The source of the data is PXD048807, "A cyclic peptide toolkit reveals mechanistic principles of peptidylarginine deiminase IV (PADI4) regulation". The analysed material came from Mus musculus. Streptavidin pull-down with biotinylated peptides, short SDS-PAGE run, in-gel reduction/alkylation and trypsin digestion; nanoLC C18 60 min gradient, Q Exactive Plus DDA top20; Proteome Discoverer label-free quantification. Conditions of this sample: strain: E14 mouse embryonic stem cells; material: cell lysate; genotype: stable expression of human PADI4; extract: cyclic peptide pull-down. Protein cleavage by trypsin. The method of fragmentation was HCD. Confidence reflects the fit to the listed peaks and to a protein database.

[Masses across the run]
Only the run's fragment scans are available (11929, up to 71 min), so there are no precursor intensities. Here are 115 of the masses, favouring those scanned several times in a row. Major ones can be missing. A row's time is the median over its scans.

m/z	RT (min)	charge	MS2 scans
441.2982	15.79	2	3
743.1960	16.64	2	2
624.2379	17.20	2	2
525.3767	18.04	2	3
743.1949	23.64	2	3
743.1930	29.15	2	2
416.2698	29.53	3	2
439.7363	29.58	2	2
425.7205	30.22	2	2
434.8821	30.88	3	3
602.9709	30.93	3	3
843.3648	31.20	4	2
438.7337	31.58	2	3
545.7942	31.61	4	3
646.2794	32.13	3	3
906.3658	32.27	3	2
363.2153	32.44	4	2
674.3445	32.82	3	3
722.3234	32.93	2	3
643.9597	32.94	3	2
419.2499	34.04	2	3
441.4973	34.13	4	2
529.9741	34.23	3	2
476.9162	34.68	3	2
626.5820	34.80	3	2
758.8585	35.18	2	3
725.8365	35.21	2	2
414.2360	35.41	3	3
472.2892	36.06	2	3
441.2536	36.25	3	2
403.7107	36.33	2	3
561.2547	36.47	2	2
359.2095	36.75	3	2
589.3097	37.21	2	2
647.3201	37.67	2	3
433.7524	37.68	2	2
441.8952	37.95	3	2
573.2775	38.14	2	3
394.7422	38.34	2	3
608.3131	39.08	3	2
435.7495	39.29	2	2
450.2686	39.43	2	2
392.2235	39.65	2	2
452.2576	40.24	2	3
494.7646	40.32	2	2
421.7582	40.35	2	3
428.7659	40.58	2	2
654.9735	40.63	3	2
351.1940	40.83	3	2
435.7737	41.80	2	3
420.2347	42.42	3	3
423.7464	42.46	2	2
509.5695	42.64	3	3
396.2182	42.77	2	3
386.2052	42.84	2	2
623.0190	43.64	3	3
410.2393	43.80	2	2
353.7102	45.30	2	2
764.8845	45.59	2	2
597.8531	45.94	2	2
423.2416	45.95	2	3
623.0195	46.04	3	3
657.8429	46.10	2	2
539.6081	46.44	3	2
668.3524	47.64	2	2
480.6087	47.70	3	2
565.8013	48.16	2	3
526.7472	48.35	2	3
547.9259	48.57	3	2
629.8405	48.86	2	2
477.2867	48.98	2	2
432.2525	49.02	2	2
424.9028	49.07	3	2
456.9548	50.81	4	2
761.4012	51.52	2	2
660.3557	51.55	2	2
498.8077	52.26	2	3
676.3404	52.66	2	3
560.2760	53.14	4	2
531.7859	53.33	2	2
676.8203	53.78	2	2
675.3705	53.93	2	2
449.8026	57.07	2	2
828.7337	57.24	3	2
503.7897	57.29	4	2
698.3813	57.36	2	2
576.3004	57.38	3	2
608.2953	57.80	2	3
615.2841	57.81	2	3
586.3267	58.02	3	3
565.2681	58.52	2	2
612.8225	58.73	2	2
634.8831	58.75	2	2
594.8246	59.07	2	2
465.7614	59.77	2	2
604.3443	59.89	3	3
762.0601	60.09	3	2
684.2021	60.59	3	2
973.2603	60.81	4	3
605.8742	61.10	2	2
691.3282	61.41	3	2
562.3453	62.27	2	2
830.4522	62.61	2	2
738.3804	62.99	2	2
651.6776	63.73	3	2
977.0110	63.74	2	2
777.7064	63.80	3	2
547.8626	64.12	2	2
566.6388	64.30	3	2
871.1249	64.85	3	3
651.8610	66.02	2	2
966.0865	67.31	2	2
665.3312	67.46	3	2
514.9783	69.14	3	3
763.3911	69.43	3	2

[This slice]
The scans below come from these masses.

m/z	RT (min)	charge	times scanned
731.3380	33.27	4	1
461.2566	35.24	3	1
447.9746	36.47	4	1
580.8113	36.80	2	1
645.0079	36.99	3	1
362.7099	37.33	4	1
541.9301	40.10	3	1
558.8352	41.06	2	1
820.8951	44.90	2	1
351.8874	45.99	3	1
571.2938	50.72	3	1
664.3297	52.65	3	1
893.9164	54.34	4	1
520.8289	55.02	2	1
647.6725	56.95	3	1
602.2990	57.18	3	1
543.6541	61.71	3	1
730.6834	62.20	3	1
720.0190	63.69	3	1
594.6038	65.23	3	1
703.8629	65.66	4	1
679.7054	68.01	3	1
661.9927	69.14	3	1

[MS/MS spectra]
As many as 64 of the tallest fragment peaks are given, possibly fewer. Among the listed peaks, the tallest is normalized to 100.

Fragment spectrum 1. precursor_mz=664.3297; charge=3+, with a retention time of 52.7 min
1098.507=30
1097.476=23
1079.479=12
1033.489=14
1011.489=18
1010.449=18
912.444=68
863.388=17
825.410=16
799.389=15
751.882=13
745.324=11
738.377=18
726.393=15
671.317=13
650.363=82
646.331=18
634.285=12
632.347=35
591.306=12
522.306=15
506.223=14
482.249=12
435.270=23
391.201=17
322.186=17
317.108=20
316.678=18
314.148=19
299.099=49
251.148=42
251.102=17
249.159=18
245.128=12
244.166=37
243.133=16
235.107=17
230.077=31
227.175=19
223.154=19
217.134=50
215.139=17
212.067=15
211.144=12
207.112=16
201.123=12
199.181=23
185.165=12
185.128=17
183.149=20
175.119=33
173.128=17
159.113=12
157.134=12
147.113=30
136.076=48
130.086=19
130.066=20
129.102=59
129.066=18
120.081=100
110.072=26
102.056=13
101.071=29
Fragment annotation: {"imm. Q": 101.071, "imm. H": 110.072, "imm. F": 120.081, "y1-H2O": 129.102, "y1-NH3": 130.086, "y1": 147.113, "internal-LA-CO": 157.134, "internal-LS-CO": 173.128, "internal-LA": 185.128, "internal-LS": 201.123, "internal-FS-CO": 207.112, "internal-PF-CO": 217.134, "a2": 223.154, "internal-FS": 235.107, "y2": 244.166, "internal-PF": 245.128, "b2": 251.148, "b6-H2O++": 316.678, "b3": 322.186, "y3": 391.201, "b4": 435.270, "b9-H2O++": 482.249, "y4": 506.223, "b5": 522.306, "b6-H2O": 632.347, "y5": 634.285, "b6": 650.363, "y11++": 671.317, "y6-NH3": 745.324, "y7-CH4SO": 799.389, "y7": 863.388, "y8": 1010.449, "y9-CH4SO": 1033.489, "y9-H2O": 1079.479, "y9": 1097.476}
Proposed peptides: {"HLALSQPFSFTQQDM(+15.99)PK": "secure, 99%"}

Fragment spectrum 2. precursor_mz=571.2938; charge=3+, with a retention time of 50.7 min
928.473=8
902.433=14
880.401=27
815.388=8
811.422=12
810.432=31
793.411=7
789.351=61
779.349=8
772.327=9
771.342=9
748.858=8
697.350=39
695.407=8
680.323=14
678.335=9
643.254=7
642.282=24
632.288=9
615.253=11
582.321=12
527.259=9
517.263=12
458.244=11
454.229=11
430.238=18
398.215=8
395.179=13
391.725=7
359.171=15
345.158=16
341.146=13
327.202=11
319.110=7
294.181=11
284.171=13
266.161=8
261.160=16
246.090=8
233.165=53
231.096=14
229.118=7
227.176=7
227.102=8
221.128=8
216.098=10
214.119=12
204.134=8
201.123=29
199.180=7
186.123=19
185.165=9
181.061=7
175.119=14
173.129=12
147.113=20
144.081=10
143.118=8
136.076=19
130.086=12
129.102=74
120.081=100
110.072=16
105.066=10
Fragment annotation: {"imm. H": 110.072, "imm. F": 120.081, "y1-H2O": 129.102, "y1-NH3": 130.086, "y1": 147.113, "internal-LL-CO": 199.180, "a2": 201.123, "internal-PE": 227.102, "internal-LL": 227.176, "b2": 229.118, "internal-LF-CO": 233.165, "internal-LF": 261.160, "y2-H2O": 266.161, "y2": 284.171, "internal-PEN": 341.146, "y6++": 395.179, "y3": 398.215, "internal-PENL": 454.229, "y4": 527.259, "y5": 642.282, "y11++": 678.335, "b6-NH3": 680.323, "b6": 697.350, "y6-H2O": 771.342, "y6-NH3": 772.327, "y6": 789.351, "b7-NH3": 793.411, "b7": 810.432, "y7": 902.433}
Proposed peptides: {"DLKPENLLFDENHK": "secure, 99%"}

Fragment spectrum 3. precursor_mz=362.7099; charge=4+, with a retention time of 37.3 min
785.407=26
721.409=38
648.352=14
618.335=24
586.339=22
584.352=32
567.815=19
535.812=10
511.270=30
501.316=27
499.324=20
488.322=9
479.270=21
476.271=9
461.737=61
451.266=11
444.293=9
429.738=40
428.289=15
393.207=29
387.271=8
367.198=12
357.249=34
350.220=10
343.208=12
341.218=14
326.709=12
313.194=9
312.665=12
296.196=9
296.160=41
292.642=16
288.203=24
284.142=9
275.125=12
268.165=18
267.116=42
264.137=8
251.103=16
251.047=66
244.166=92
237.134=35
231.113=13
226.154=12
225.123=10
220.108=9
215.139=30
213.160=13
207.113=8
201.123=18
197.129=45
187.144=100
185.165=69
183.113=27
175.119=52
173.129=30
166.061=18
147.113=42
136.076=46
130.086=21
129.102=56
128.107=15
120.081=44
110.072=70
Fragment annotation: {"imm. H": 110.072, "y1": 175.119, "a2": 185.165, "b2": 213.160, "y2": 288.203, "b3-H2O": 296.196, "internal-LVH": 350.220, "y3": 387.271, "y7++": 393.207, "y8-CH4SO++": 429.738, "y4": 444.293, "internal-TLVH": 451.266, "y8++": 461.737, "y9-CH4SO++": 479.270, "y5": 501.316, "y9++": 511.270, "y10-CH4SO++": 535.812, "y10++": 567.815, "y6-CH4SO": 584.352, "y11-CH4SO++": 586.339, "y11++": 618.335, "y6": 648.352, "y7-CH4SO": 721.409, "y7": 785.407}
Proposed peptides: {"LVTLVHHM(+15.99)GGVIR": "secure, 99%"}

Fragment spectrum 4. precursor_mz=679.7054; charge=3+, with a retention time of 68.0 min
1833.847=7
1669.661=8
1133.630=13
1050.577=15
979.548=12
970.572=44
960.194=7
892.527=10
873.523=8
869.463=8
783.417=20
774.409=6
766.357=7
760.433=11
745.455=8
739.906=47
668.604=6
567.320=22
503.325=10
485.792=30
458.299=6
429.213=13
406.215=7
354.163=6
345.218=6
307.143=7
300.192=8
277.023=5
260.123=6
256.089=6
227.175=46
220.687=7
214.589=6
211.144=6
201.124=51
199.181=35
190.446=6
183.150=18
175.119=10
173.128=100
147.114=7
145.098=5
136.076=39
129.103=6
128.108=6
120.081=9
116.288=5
Fragment annotation: {"imm. F": 120.081, "a2": 173.128, "y1": 175.119, "internal-PL-CO": 183.150, "b2": 201.124, "internal-PL": 211.144, "internal-TAS": 260.123, "b3": 300.192, "internal-PLW(+31.99)": 429.213, "y4": 503.325, "y12++": 739.906, "y6": 745.455, "y13-H2O++": 774.409, "y13++": 783.417, "y15++": 869.463, "y7": 892.527, "y8": 979.548}
Proposed peptides: {"SLVTASPLW(+31.99)ASFLESLKR": "probable, 85%"}

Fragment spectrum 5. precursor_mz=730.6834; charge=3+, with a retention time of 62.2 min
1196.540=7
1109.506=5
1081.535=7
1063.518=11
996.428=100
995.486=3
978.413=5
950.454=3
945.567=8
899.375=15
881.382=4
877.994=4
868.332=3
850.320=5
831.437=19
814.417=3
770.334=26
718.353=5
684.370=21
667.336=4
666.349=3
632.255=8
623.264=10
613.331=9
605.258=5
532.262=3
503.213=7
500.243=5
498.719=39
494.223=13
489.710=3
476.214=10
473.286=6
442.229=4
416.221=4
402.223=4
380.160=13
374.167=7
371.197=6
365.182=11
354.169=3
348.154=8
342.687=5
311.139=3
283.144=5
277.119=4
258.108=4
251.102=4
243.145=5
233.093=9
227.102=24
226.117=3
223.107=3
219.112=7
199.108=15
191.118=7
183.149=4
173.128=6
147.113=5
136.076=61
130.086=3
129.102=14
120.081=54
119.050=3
Fragment annotation: {"imm. F": 120.081, "y1-H2O": 129.102, "y1-NH3": 130.086, "imm. Y": 136.076, "y1": 147.113, "internal-AF-CO": 191.118, "internal-PE-CO": 199.108, "internal-AF": 219.112, "internal-YS-CO": 223.107, "b2-NH3": 226.117, "internal-PE": 227.102, "internal-YS-H2O": 233.093, "b2": 243.145, "internal-YS": 251.102, "internal-QE": 258.108, "internal-EF": 277.119, "internal-FY-CO": 283.144, "internal-FY": 311.139, "b6++": 342.687, "y2-NH3": 348.154, "y2": 365.182, "b7++": 416.221, "internal-QEIA": 442.229, "y3-H2O": 476.214, "y7-H2O++": 489.710, "y3": 494.223, "y7++": 498.719, "b4": 500.243, "internal-PEFE": 503.213, "b9-H2O++": 532.262, "y4-H2O": 605.258, "b5": 613.331, "y4": 623.264, "internal-PEFEE": 632.255, "b6-H2O": 666.349, "b6-NH3": 667.336, "b6": 684.370, "y5": 770.334, "b7-NH3": 814.417, "b7": 831.437, "internal-PEFEEW(+31.99)": 850.320, "y6": 899.375, "y7-H2O": 978.413, "y7": 996.428, "b9-H2O": 1063.518, "b9": 1081.535, "y8": 1109.506, "y9": 1196.540}
Proposed peptides: {"NKQEIAFYSLPEFEEW(+31.99)K": "probable, 90%"}

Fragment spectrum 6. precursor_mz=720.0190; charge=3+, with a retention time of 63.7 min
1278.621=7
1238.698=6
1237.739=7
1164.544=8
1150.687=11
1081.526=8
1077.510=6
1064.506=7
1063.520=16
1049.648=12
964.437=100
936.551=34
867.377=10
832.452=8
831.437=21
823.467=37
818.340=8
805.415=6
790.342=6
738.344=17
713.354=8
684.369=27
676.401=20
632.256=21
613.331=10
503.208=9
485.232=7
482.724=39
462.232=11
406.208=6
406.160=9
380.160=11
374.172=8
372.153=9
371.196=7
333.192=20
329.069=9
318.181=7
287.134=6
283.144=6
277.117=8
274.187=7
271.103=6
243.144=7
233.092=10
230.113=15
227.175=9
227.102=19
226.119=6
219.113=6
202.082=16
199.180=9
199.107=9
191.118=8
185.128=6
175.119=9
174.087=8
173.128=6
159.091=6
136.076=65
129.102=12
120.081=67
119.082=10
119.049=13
Compared with scan 5, this peptide measures about 31.99 Da lighter. Shared peaks include scan 5's b2, b5, b6, b7 and b9. Moved by the same mass: scan 5's y2 to 333.192, y3 to 462.232, y5 to 738.344, y6 to 867.377, y7 to 964.437.
Fragment annotation: {"imm. F": 120.081, "y1-H2O": 129.102, "imm. Y": 136.076, "imm. W": 159.091, "internal-IA": 185.128, "internal-AF-CO": 191.118, "internal-PE-CO": 199.107, "internal-AF": 219.113, "b2-NH3": 226.119, "internal-PE": 227.102, "b2": 243.144, "internal-EF": 277.117, "y4-H2O++": 287.134, "y2": 333.192, "internal-PEF": 374.172, "internal-EFE": 406.160, "y3": 462.232, "y7++": 482.724, "b5": 613.331, "internal-PEFEE": 632.256, "b6": 684.369, "y5": 738.344, "b7": 831.437, "y6": 867.377, "y7": 964.437, "b9-H2O": 1063.520, "b9-NH3": 1064.506, "y8": 1077.510, "b9": 1081.526, "y9": 1164.544}
Proposed peptides: {"NKQEIAFYSLPEFEEWK": "secure, 99%"}

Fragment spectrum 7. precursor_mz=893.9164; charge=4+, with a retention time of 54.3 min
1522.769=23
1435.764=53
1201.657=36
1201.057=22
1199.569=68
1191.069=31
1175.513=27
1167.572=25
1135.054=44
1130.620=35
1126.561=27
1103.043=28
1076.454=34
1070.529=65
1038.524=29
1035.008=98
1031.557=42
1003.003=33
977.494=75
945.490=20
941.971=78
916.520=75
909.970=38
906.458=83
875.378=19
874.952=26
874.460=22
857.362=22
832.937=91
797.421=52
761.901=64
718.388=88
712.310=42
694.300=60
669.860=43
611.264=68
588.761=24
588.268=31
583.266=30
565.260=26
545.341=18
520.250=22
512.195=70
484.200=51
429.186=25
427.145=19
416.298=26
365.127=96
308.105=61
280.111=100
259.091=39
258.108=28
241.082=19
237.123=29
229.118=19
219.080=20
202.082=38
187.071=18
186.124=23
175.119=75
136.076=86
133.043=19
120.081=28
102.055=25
Fragment annotation: {"imm. E": 102.055, "imm. F": 120.081, "a1": 133.043, "imm. Y": 136.076, "y1": 175.119, "internal-AD": 187.071, "internal-SN": 202.082, "internal-AM(+15.99)": 219.080, "internal-VE": 229.118, "internal-EE-H2O": 241.082, "internal-ADA": 258.108, "internal-EE": 259.091, "a2": 280.111, "b2": 308.105, "b3": 365.127, "y3": 416.298, "a4": 484.200, "b4": 512.195, "internal-PHAVD": 520.250, "y4": 545.341, "a5": 583.266, "b5": 611.264, "y12++": 669.860, "b6-H2O": 694.300, "b6": 712.310, "y13++": 718.388, "y14++": 761.901, "y15++": 797.421, "y16++": 832.937, "b7-H2O": 857.362, "y17-CH4SO++": 874.460, "b7": 875.378, "y17++": 906.458, "y18-CH4SO++": 909.970, "y8": 916.520, "y18++": 941.971, "y19-CH4SO++": 945.490, "y19++": 977.494, "y20-CH4SO++": 1003.003, "y9": 1031.557, "y20++": 1035.008, "y21-CH4SO++": 1038.524, "y21++": 1070.529, "b9": 1076.454, "y22-CH4SO++": 1103.043, "y10": 1130.620, "y22++": 1135.054, "y23-CH4SO++": 1167.572, "b10": 1175.513, "y23-NH3++": 1191.069, "y23++": 1199.569, "y11": 1201.657, "y13": 1435.764}
Proposed peptides: {"C(+57.02)FGFVTYSNVEEADAAM(+15.99)AASPHAVDGNTVELKR": "secure, 99%"}

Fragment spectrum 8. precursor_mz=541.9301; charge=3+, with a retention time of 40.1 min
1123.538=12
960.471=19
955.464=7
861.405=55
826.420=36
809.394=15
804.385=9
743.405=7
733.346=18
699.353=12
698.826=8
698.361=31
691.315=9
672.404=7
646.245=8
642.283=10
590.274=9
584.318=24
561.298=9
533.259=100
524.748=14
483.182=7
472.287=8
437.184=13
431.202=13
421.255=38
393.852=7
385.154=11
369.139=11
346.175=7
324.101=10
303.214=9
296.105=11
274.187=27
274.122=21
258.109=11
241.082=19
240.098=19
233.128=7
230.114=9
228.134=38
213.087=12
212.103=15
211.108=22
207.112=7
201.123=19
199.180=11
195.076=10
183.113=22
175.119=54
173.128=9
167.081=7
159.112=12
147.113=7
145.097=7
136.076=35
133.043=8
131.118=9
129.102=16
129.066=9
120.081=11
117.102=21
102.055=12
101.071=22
Fragment annotation: {"imm. Q": 101.071, "imm. E": 102.055, "imm. C(cam)": 133.043, "imm. Y": 136.076, "y1": 175.119, "b2-NH3": 211.108, "b2": 228.134, "y2": 303.214, "y8++": 431.202, "internal-LC(+57.02)Y": 437.184, "y4": 561.298, "y11++": 642.283, "y12++": 698.826, "y6": 733.346, "y7": 804.385, "y8": 861.405, "y9": 960.471, "y10": 1123.538}
Proposed peptides: {"VQLC(+57.02)YVGAGDEEKR": "secure, 99%"}

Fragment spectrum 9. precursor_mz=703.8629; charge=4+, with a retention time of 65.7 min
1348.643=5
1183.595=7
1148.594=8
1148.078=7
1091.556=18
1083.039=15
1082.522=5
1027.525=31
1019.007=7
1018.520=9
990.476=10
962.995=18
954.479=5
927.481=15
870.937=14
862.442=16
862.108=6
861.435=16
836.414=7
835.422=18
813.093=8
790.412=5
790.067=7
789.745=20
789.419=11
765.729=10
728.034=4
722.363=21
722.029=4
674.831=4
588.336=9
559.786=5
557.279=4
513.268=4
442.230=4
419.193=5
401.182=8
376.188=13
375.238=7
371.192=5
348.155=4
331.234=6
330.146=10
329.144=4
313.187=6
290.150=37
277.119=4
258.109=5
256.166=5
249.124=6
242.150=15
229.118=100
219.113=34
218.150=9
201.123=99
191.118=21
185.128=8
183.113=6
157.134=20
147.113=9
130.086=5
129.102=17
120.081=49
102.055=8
Fragment annotation: {"imm. E": 102.055, "imm. F": 120.081, "y1-H2O": 129.102, "y1-NH3": 130.086, "y1": 147.113, "internal-AL-CO": 157.134, "internal-AL": 185.128, "internal-FA-CO": 191.118, "a2": 201.123, "y2": 218.150, "internal-FA": 219.113, "b2": 229.118, "internal-LQ": 242.150, "internal-EF-CO": 249.124, "internal-AAL": 256.166, "internal-QE": 258.109, "internal-EF": 277.119, "internal-FAA": 290.150, "internal-ALQ": 313.187, "internal-QEA": 329.144, "internal-EFA-H2O": 330.146, "y3": 331.234, "internal-EFA": 348.155, "internal-LQE": 371.192, "b3": 376.188, "internal-EFAA": 419.193, "internal-ALQE": 442.230, "y15+++": 557.279, "y10++": 559.786, "y5": 588.336, "y12++": 674.831, "y13-H2O++": 722.363, "y20+++": 728.034, "y21+++": 765.729, "y22+++": 789.419, "y23+++": 813.093, "y15++": 835.422, "y8": 861.435, "y24+++": 862.108, "y16-NH3++": 862.442, "y16++": 870.937, "y17++": 927.481, "y18-NH3++": 954.479, "y18++": 962.995, "y9": 990.476, "y19-H2O++": 1018.520, "y19-NH3++": 1019.007, "y19++": 1027.525, "y20-NH3++": 1083.039, "y20++": 1091.556, "y21++": 1148.078, "y22++": 1183.595, "y12": 1348.643}
Proposed peptides: {"VEFAALQEALAHALTEKEGTDQELAK": "secure, 99%"}

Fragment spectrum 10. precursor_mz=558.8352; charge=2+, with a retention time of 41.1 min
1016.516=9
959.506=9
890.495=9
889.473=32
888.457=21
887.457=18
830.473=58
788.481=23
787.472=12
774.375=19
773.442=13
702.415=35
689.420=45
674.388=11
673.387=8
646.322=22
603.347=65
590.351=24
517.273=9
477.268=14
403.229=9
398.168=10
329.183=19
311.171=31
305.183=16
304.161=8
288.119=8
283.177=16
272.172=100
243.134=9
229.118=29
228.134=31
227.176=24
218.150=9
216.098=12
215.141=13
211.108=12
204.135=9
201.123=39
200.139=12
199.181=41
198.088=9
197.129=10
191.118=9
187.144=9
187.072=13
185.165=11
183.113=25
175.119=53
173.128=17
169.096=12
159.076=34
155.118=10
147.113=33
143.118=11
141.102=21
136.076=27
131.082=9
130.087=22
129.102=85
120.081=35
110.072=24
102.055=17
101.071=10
Fragment annotation: {"y1-H2O": 129.102, "y1-NH3": 130.087, "y1": 147.113, "a2": 200.139, "y2-NH3": 201.123, "b2-NH3": 211.108, "y2": 218.150, "b2": 228.134, "y3": 305.183, "b3-H2O": 311.171, "b3": 329.183, "y5": 477.268, "y6": 590.351, "y7": 689.420, "y8": 788.481}
Proposed peptides: {"LNTVVITASAK": "secure, 99%"}

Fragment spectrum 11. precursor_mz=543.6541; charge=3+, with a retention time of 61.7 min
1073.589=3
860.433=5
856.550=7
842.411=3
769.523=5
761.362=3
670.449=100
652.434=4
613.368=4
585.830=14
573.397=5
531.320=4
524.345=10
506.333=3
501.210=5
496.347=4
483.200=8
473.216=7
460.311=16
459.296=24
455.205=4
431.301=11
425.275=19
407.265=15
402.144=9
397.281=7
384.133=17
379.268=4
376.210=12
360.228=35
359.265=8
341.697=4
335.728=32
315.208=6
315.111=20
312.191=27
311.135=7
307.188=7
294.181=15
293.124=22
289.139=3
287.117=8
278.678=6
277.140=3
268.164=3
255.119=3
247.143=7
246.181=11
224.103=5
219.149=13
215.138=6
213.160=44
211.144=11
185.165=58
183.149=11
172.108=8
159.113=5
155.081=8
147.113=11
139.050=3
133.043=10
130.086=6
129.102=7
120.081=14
Fragment annotation: {"imm. F": 120.081, "y1-H2O": 129.102, "y1-NH3": 130.086, "imm. C(cam)": 133.043, "y1": 147.113, "internal-PG": 155.081, "internal-PL-CO": 183.149, "a2": 185.165, "internal-PL": 211.144, "b2": 213.160, "internal-LT": 215.138, "internal-VF-CO": 219.149, "y2": 246.181, "internal-VF": 247.143, "internal-PLT-H2O": 294.181, "internal-PLT": 312.191, "internal-PGC(+57.02)": 315.111, "y6++": 335.728, "y3": 359.265, "b3": 360.228, "internal-PGC(+57.02)S": 402.144, "internal-PLTI": 425.275, "a4": 431.301, "b4": 459.296, "y4": 460.311, "internal-PGC(+57.02)SV": 501.210, "internal-PLTIV": 524.345, "y5": 573.397, "y11++": 585.830, "b6": 613.368, "y6-H2O": 652.434, "y6": 670.449, "y7": 769.523, "y8": 856.550, "b8": 860.433}
Proposed peptides: {"IVFVPGC(+57.02)SVPLTIVK": "secure, 99%"}

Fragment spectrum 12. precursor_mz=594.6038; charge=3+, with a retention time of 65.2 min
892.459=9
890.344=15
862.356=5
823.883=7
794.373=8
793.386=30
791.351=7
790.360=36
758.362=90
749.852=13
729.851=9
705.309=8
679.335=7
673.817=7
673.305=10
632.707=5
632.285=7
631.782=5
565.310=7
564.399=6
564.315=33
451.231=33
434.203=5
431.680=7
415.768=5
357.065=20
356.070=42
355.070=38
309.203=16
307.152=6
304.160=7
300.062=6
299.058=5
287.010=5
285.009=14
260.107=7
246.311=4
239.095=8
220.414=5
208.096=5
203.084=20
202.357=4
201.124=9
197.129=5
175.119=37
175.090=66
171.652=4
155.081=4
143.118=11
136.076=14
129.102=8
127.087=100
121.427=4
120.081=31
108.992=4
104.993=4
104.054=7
Fragment annotation: none made
Proposed peptides: not identified

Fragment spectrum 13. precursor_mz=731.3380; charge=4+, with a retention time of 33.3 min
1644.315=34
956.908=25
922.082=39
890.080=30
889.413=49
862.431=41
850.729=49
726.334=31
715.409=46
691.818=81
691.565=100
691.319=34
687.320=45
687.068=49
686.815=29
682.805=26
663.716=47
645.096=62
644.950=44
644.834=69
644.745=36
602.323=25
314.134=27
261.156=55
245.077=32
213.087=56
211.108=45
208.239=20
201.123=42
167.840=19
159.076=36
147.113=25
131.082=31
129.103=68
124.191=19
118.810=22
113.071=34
Fragment annotation: none made
Proposed peptides: none found

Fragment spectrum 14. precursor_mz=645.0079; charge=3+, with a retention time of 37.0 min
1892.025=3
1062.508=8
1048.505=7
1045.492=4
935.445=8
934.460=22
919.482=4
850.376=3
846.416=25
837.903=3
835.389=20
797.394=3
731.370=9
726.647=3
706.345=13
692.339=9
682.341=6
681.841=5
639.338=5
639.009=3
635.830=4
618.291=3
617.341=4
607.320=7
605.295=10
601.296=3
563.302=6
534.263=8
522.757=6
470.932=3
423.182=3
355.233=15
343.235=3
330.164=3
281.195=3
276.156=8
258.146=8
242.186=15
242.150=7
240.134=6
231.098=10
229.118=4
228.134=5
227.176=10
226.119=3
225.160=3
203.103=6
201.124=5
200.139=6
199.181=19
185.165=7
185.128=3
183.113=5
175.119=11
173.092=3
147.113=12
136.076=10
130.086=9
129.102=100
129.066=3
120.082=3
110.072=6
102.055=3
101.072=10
Fragment annotation: {"imm. E": 102.055, "y1-H2O": 129.102, "y1-NH3": 130.086, "y1": 147.113, "b2-NH3": 225.160, "b2": 242.186, "y2-H2O": 258.146, "y2": 276.156, "internal-TEV": 330.164, "b3": 343.235, "y5": 563.302, "parent-H2O+++": 639.009, "parent-NH3+++": 639.338, "y12++": 681.841, "y12++ M+1": 682.341, "y6": 692.339, "y13++": 731.370, "y15-NH3++": 837.903, "y15++": 846.416, "y8": 919.482, "y9": 1048.505}
Proposed peptides: {"LKTEVADKENIESTVEK": "secure, 99%"}
Probable co-eluting peptide: LLQVETASNSAR/2 at m/z 644.85, with y1 175.119, b2 227.176, b3 355.233, y5 534.263, y6 605.295, y7 706.345, y8 835.389, y9 934.460

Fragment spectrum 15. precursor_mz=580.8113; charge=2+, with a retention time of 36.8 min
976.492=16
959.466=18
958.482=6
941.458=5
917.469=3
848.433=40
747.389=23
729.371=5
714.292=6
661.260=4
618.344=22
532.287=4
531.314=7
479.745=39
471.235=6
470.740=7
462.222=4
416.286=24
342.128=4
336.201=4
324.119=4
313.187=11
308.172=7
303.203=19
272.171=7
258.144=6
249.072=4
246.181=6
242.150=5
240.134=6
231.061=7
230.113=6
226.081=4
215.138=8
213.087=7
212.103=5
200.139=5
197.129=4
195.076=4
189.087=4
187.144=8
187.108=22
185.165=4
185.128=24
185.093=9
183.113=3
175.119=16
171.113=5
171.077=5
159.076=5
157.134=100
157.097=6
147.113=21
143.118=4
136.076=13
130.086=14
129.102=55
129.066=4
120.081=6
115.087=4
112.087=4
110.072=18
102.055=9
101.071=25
Fragment annotation: {"imm. Q": 101.071, "imm. E": 102.055, "y1-H2O": 129.102, "y1-NH3": 130.086, "internal-LG-CO": 143.118, "y1": 147.113, "internal-GV": 157.097, "a2": 157.134, "internal-LG": 171.113, "b2": 185.128, "internal-QT-H2O": 212.103, "internal-QT": 230.113, "internal-IQ": 242.150, "y2": 246.181, "y3": 303.203, "b3": 313.187, "y4": 416.286, "y9-H2O++": 479.745, "y5": 531.314, "y6": 618.344, "y7-H2O": 729.371, "y7": 747.389, "y8": 848.433, "y9-H2O": 958.482, "y9-NH3": 959.466, "y9": 976.492}
Proposed peptides: {"AIQTESDLGVK": "secure, 99%"}

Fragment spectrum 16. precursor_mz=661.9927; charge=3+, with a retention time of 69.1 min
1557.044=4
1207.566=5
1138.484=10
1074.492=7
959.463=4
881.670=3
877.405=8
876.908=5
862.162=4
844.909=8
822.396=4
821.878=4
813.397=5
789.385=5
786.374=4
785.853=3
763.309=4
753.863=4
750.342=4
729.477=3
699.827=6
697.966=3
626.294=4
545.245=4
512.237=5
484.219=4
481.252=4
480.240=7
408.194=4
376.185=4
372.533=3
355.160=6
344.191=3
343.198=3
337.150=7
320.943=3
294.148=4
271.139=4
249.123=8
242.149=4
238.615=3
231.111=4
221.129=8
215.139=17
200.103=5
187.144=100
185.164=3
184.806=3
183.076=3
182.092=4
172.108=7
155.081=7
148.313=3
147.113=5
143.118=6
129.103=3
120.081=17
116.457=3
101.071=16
Fragment annotation: {"imm. Q": 101.071, "imm. F": 120.081, "y1-H2O": 129.103, "y1": 147.113, "internal-QA-CO": 172.108, "a2": 187.144, "internal-QA": 200.103, "b2": 215.139, "internal-TF-CO": 221.129, "internal-TF-H2O": 231.111, "internal-LQ": 242.149, "internal-TF": 249.123, "internal-QAA": 271.139, "y2": 294.148, "b3": 343.198, "y3-CH4SO": 344.191, "internal-FLD": 376.185, "y3": 408.194, "y7-CH4SO++": 480.240, "y4-CH4SO": 481.252, "y7++": 512.237, "y4": 545.245, "y9++": 626.294, "y10++": 699.827, "y11++": 750.342, "y5": 763.309, "y14-NH3++": 876.908, "y14-NH3++ M+1": 877.405, "y8-CH4SO": 1074.492, "y8": 1138.484}
Proposed peptides: {"TLQAATFLDFLW(+31.99)HNM(+15.99)K": "probable, 90%"}

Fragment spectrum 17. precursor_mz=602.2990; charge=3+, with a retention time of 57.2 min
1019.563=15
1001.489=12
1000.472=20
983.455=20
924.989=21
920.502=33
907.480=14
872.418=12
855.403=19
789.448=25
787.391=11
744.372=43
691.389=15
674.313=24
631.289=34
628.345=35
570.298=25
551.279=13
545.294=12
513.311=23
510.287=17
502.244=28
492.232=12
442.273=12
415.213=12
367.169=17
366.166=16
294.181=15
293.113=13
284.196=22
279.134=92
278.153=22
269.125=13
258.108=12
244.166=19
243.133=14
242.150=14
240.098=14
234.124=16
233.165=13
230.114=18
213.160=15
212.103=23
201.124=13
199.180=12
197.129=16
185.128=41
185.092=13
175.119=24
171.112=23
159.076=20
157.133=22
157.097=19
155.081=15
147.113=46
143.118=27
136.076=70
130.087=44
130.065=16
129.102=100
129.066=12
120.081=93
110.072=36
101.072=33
Fragment annotation: {"imm. Q": 101.072, "imm. H": 110.072, "y1-H2O": 129.102, "y1-NH3": 130.087, "imm. Y": 136.076, "a2": 143.118, "y1": 147.113, "b2": 171.112, "a3": 244.166, "y2": 278.153, "y3": 415.213, "y8-NH3++": 492.232, "y4": 502.244, "y5": 631.289, "b6-H2O": 674.313, "y6": 744.372, "b7-H2O": 787.391, "y7-NH3": 855.403, "y8-NH3": 983.455}
Proposed peptides: {"LGTQEYLQQLESHMK": "secure, 99%"}

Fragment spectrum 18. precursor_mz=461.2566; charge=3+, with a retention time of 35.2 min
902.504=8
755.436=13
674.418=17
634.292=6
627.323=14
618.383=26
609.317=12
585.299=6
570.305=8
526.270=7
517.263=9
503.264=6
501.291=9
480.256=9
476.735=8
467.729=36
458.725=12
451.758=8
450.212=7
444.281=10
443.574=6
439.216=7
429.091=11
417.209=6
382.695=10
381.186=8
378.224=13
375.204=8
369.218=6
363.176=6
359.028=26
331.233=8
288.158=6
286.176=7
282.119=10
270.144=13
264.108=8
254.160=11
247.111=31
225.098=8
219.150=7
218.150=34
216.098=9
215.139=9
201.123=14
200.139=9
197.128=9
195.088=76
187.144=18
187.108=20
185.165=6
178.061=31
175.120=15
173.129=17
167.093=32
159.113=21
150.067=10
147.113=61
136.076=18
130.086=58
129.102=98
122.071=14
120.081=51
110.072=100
Fragment annotation: {"imm. H": 110.072, "imm. F": 120.081, "y1-H2O": 129.102, "y1-NH3": 130.086, "y1": 147.113, "internal-SV-CO": 159.113, "a2": 167.093, "internal-SV": 187.108, "b2": 195.088, "y2-H2O": 200.139, "y2-NH3": 201.123, "y2": 218.150, "internal-HS": 225.098, "b3-H2O": 264.108, "internal-STV-H2O": 270.144, "b3": 282.119, "internal-SVV": 286.176, "internal-STV": 288.158, "y3": 331.233, "b4-H2O": 363.176, "y7-H2O++": 369.218, "y7++": 378.224, "b4": 381.186, "b7++": 382.695, "b8-H2O++": 417.209, "y8++": 451.758, "b9-H2O++": 467.729, "b9++": 476.735, "b5": 480.256, "y9++": 501.291, "b10-H2O++": 517.263, "b10++": 526.270, "b6-H2O": 609.317, "y6": 618.383, "b6": 627.323, "y7": 755.436, "y8": 902.504}
Proposed peptides: {"GHSVVFHSTVIAK": "secure, 99%"}

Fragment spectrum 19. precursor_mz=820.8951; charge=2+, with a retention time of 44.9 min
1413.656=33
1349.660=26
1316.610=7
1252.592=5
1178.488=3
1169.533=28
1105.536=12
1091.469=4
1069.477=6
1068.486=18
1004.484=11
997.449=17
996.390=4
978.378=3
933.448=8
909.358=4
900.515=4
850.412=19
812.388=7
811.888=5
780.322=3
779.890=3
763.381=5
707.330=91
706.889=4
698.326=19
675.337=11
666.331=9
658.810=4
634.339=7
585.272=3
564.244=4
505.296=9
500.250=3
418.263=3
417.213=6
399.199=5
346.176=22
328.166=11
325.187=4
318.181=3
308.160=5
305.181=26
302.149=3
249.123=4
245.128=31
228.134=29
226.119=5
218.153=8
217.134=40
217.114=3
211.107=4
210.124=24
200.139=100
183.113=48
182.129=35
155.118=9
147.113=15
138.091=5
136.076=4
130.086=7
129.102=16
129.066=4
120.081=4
Fragment annotation: {"imm. F": 120.081, "y1-H2O": 129.102, "y1-NH3": 130.086, "y1": 147.113, "a2": 200.139, "b2-H2O": 210.124, "b2-NH3": 211.107, "internal-PF-CO": 217.134, "y2": 218.153, "b2": 228.134, "internal-PF": 245.128, "internal-FT": 249.123, "y3": 305.181, "b3-NH3": 308.160, "b3": 325.187, "internal-PFT-H2O": 328.166, "internal-PFT": 346.176, "internal-PFTA": 417.213, "y4": 418.263, "y5": 505.296, "internal-PFTAM(+15.99)": 564.244, "y11++": 585.272, "y6": 634.339, "y12++": 658.810, "y13-CH4SO++": 675.337, "y13-H2O++": 698.326, "y13++": 707.330, "y7": 763.381, "parent-H2O++": 811.888, "parent-NH3++": 812.388, "y8": 850.412, "y9-CH4SO": 933.448, "y9": 997.449, "y10-CH4SO": 1004.484, "y10": 1068.486, "y11-CH4SO": 1105.536, "y11": 1169.533, "y12": 1316.610, "y13-CH4SO": 1349.660, "y13": 1413.656}
Proposed peptides: {"QVPFTAM(+15.99)SEESISAK": "secure, 99%"}

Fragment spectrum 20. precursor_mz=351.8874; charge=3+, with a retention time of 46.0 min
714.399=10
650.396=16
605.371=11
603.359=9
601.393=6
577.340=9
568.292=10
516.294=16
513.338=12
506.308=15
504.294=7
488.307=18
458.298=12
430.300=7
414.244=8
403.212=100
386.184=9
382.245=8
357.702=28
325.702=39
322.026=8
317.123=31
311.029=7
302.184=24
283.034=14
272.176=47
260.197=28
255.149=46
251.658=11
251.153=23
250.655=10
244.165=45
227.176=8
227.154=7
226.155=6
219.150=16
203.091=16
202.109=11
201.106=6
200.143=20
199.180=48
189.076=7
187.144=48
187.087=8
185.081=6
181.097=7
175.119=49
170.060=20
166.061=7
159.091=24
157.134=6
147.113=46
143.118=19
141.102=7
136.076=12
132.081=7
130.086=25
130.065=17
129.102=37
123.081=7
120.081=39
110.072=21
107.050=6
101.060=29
Fragment annotation: {"imm. H": 110.072, "y1-H2O": 129.102, "y1-NH3": 130.086, "y1": 147.113, "y3++": 187.144, "a2": 199.180, "b2": 227.176, "y2": 260.197, "y6-CH4SO++": 325.702, "y6++": 357.702, "y7-CH4SO++": 382.245, "y7++": 414.244, "y4": 430.300, "y5-CH4SO": 513.338, "y5": 577.340, "y6-CH4SO": 650.396, "y6": 714.399}
Proposed peptides: {"LLIHM(+15.99)GLLK": "secure, 99%"}

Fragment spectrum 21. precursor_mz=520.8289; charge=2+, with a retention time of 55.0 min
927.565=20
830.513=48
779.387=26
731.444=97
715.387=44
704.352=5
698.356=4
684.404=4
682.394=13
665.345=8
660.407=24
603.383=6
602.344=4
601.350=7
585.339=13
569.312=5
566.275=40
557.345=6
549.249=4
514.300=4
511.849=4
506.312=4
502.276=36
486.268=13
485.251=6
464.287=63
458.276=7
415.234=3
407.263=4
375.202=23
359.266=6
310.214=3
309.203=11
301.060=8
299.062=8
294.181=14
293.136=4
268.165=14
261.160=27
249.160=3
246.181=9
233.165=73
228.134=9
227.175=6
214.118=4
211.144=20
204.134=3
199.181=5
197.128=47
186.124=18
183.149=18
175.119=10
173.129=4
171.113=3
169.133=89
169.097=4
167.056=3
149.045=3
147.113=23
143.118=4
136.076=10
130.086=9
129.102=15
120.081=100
Fragment annotation: {"imm. F": 120.081, "y1-H2O": 129.102, "y1-NH3": 130.086, "internal-VA-CO": 143.118, "y1": 147.113, "internal-PV-CO": 169.133, "internal-VA": 171.113, "a2": 183.149, "internal-PV": 197.128, "b2": 211.144, "internal-VAG": 228.134, "y2": 246.181, "internal-PVA": 268.165, "b3": 310.214, "y3": 359.266, "internal-GPFL": 415.234, "y9++": 464.287, "internal-PVAGPF": 569.312, "y5": 603.383, "y6": 660.407, "b7": 682.394, "y7": 731.444, "y8": 830.513, "y9": 927.565}
Proposed peptides: {"IPVAGPFLVK": "secure, 99%"}
Probable co-eluting peptide: FLNVPM(+15.99)FR/2 at m/z 520.27, with y1 175.119, b2 261.160, b3 375.202, y4 566.275, y5 665.345, y6 779.387

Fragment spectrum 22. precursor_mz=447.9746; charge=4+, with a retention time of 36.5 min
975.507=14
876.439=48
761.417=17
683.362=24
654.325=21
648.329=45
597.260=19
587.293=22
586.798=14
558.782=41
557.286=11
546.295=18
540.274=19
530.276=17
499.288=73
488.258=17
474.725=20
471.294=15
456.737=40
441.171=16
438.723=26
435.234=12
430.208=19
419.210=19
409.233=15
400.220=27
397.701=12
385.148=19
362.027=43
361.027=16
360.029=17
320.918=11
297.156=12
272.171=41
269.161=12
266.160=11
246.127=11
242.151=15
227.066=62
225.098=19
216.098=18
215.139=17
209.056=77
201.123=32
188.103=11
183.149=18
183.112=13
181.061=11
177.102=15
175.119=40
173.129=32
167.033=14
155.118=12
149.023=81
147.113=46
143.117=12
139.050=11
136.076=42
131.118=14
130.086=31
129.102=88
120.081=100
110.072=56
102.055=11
Fragment annotation: {"imm. E": 102.055, "imm. H": 110.072, "imm. Y": 136.076, "y1": 175.119, "b2": 225.098, "y2": 272.171, "y3": 409.233, "y6++": 419.210, "b4": 441.171, "y7-H2O++": 474.725, "y8++": 540.274, "y4": 546.295, "b6": 597.260}
Proposed peptides: {"SHTDVGLLEYQHHPR": "secure, 99%"}

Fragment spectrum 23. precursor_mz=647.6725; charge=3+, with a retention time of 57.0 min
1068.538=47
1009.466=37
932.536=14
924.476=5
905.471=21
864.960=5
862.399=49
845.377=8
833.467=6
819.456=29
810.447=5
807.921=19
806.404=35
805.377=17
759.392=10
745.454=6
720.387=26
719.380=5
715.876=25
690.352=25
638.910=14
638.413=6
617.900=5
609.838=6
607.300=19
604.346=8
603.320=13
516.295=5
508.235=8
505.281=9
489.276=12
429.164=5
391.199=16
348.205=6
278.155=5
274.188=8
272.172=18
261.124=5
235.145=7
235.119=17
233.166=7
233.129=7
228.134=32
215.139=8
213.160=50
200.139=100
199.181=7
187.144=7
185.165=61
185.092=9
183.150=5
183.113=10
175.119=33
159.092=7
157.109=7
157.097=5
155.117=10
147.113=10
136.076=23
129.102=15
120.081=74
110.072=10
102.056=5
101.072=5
Fragment annotation: {"imm. Q": 101.072, "imm. H": 110.072, "imm. F": 120.081, "y1-H2O": 157.109, "y1": 175.119, "a2": 185.165, "internal-QV-CO": 200.139, "b2": 213.160, "internal-QV": 228.134, "internal-PH": 235.119, "y2": 274.188, "internal-PHL": 348.205, "y4": 489.276, "internal-PHLC(+57.02)": 508.235, "y5": 603.320, "internal-PHLC(+57.02)V": 607.300, "y6": 690.352, "b6": 720.387, "y7": 805.377, "b7": 819.456, "y8-NH3": 845.377, "y8": 862.399, "b8": 932.536, "y9": 1009.466}
Proposed peptides: {"LVPHLC(+57.02)VLFGDSNSQVR": "secure, 98%"}

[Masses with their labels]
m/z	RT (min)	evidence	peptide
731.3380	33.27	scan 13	unlabelled
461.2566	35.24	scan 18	GHSVVFHSTVIAK
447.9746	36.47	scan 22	SHTDVGLLEYQHHPR
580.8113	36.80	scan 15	AIQTESDLGVK
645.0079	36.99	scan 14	LKTEVADKENIESTVEK
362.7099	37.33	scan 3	LVTLVHHM(+15.99)GGVIR
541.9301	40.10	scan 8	VQLC(+57.02)YVGAGDEEKR
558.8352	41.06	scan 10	LNTVVITASAK
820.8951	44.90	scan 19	QVPFTAM(+15.99)SEESISAK
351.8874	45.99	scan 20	LLIHM(+15.99)GLLK
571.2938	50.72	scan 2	DLKPENLLFDENHK
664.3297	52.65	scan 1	HLALSQPFSFTQQDM(+15.99)PK
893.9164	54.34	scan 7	C(+57.02)FGFVTYSNVEEADAAM(+15.99)AASPHAVDGNTVELKR
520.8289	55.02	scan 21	IPVAGPFLVK
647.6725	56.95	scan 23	LVPHLC(+57.02)VLFGDSNSQVR
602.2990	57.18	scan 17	LGTQEYLQQLESHMK
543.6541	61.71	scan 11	IVFVPGC(+57.02)SVPLTIVK
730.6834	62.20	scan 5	NKQEIAFYSLPEFEEW(+31.99)K
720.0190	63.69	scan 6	NKQEIAFYSLPEFEEWK
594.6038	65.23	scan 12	unlabelled
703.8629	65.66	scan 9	VEFAALQEALAHALTEKEGTDQELAK
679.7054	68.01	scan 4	SLVTASPLW(+31.99)ASFLESLKR
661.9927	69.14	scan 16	TLQAATFLDFLW(+31.99)HNM(+15.99)K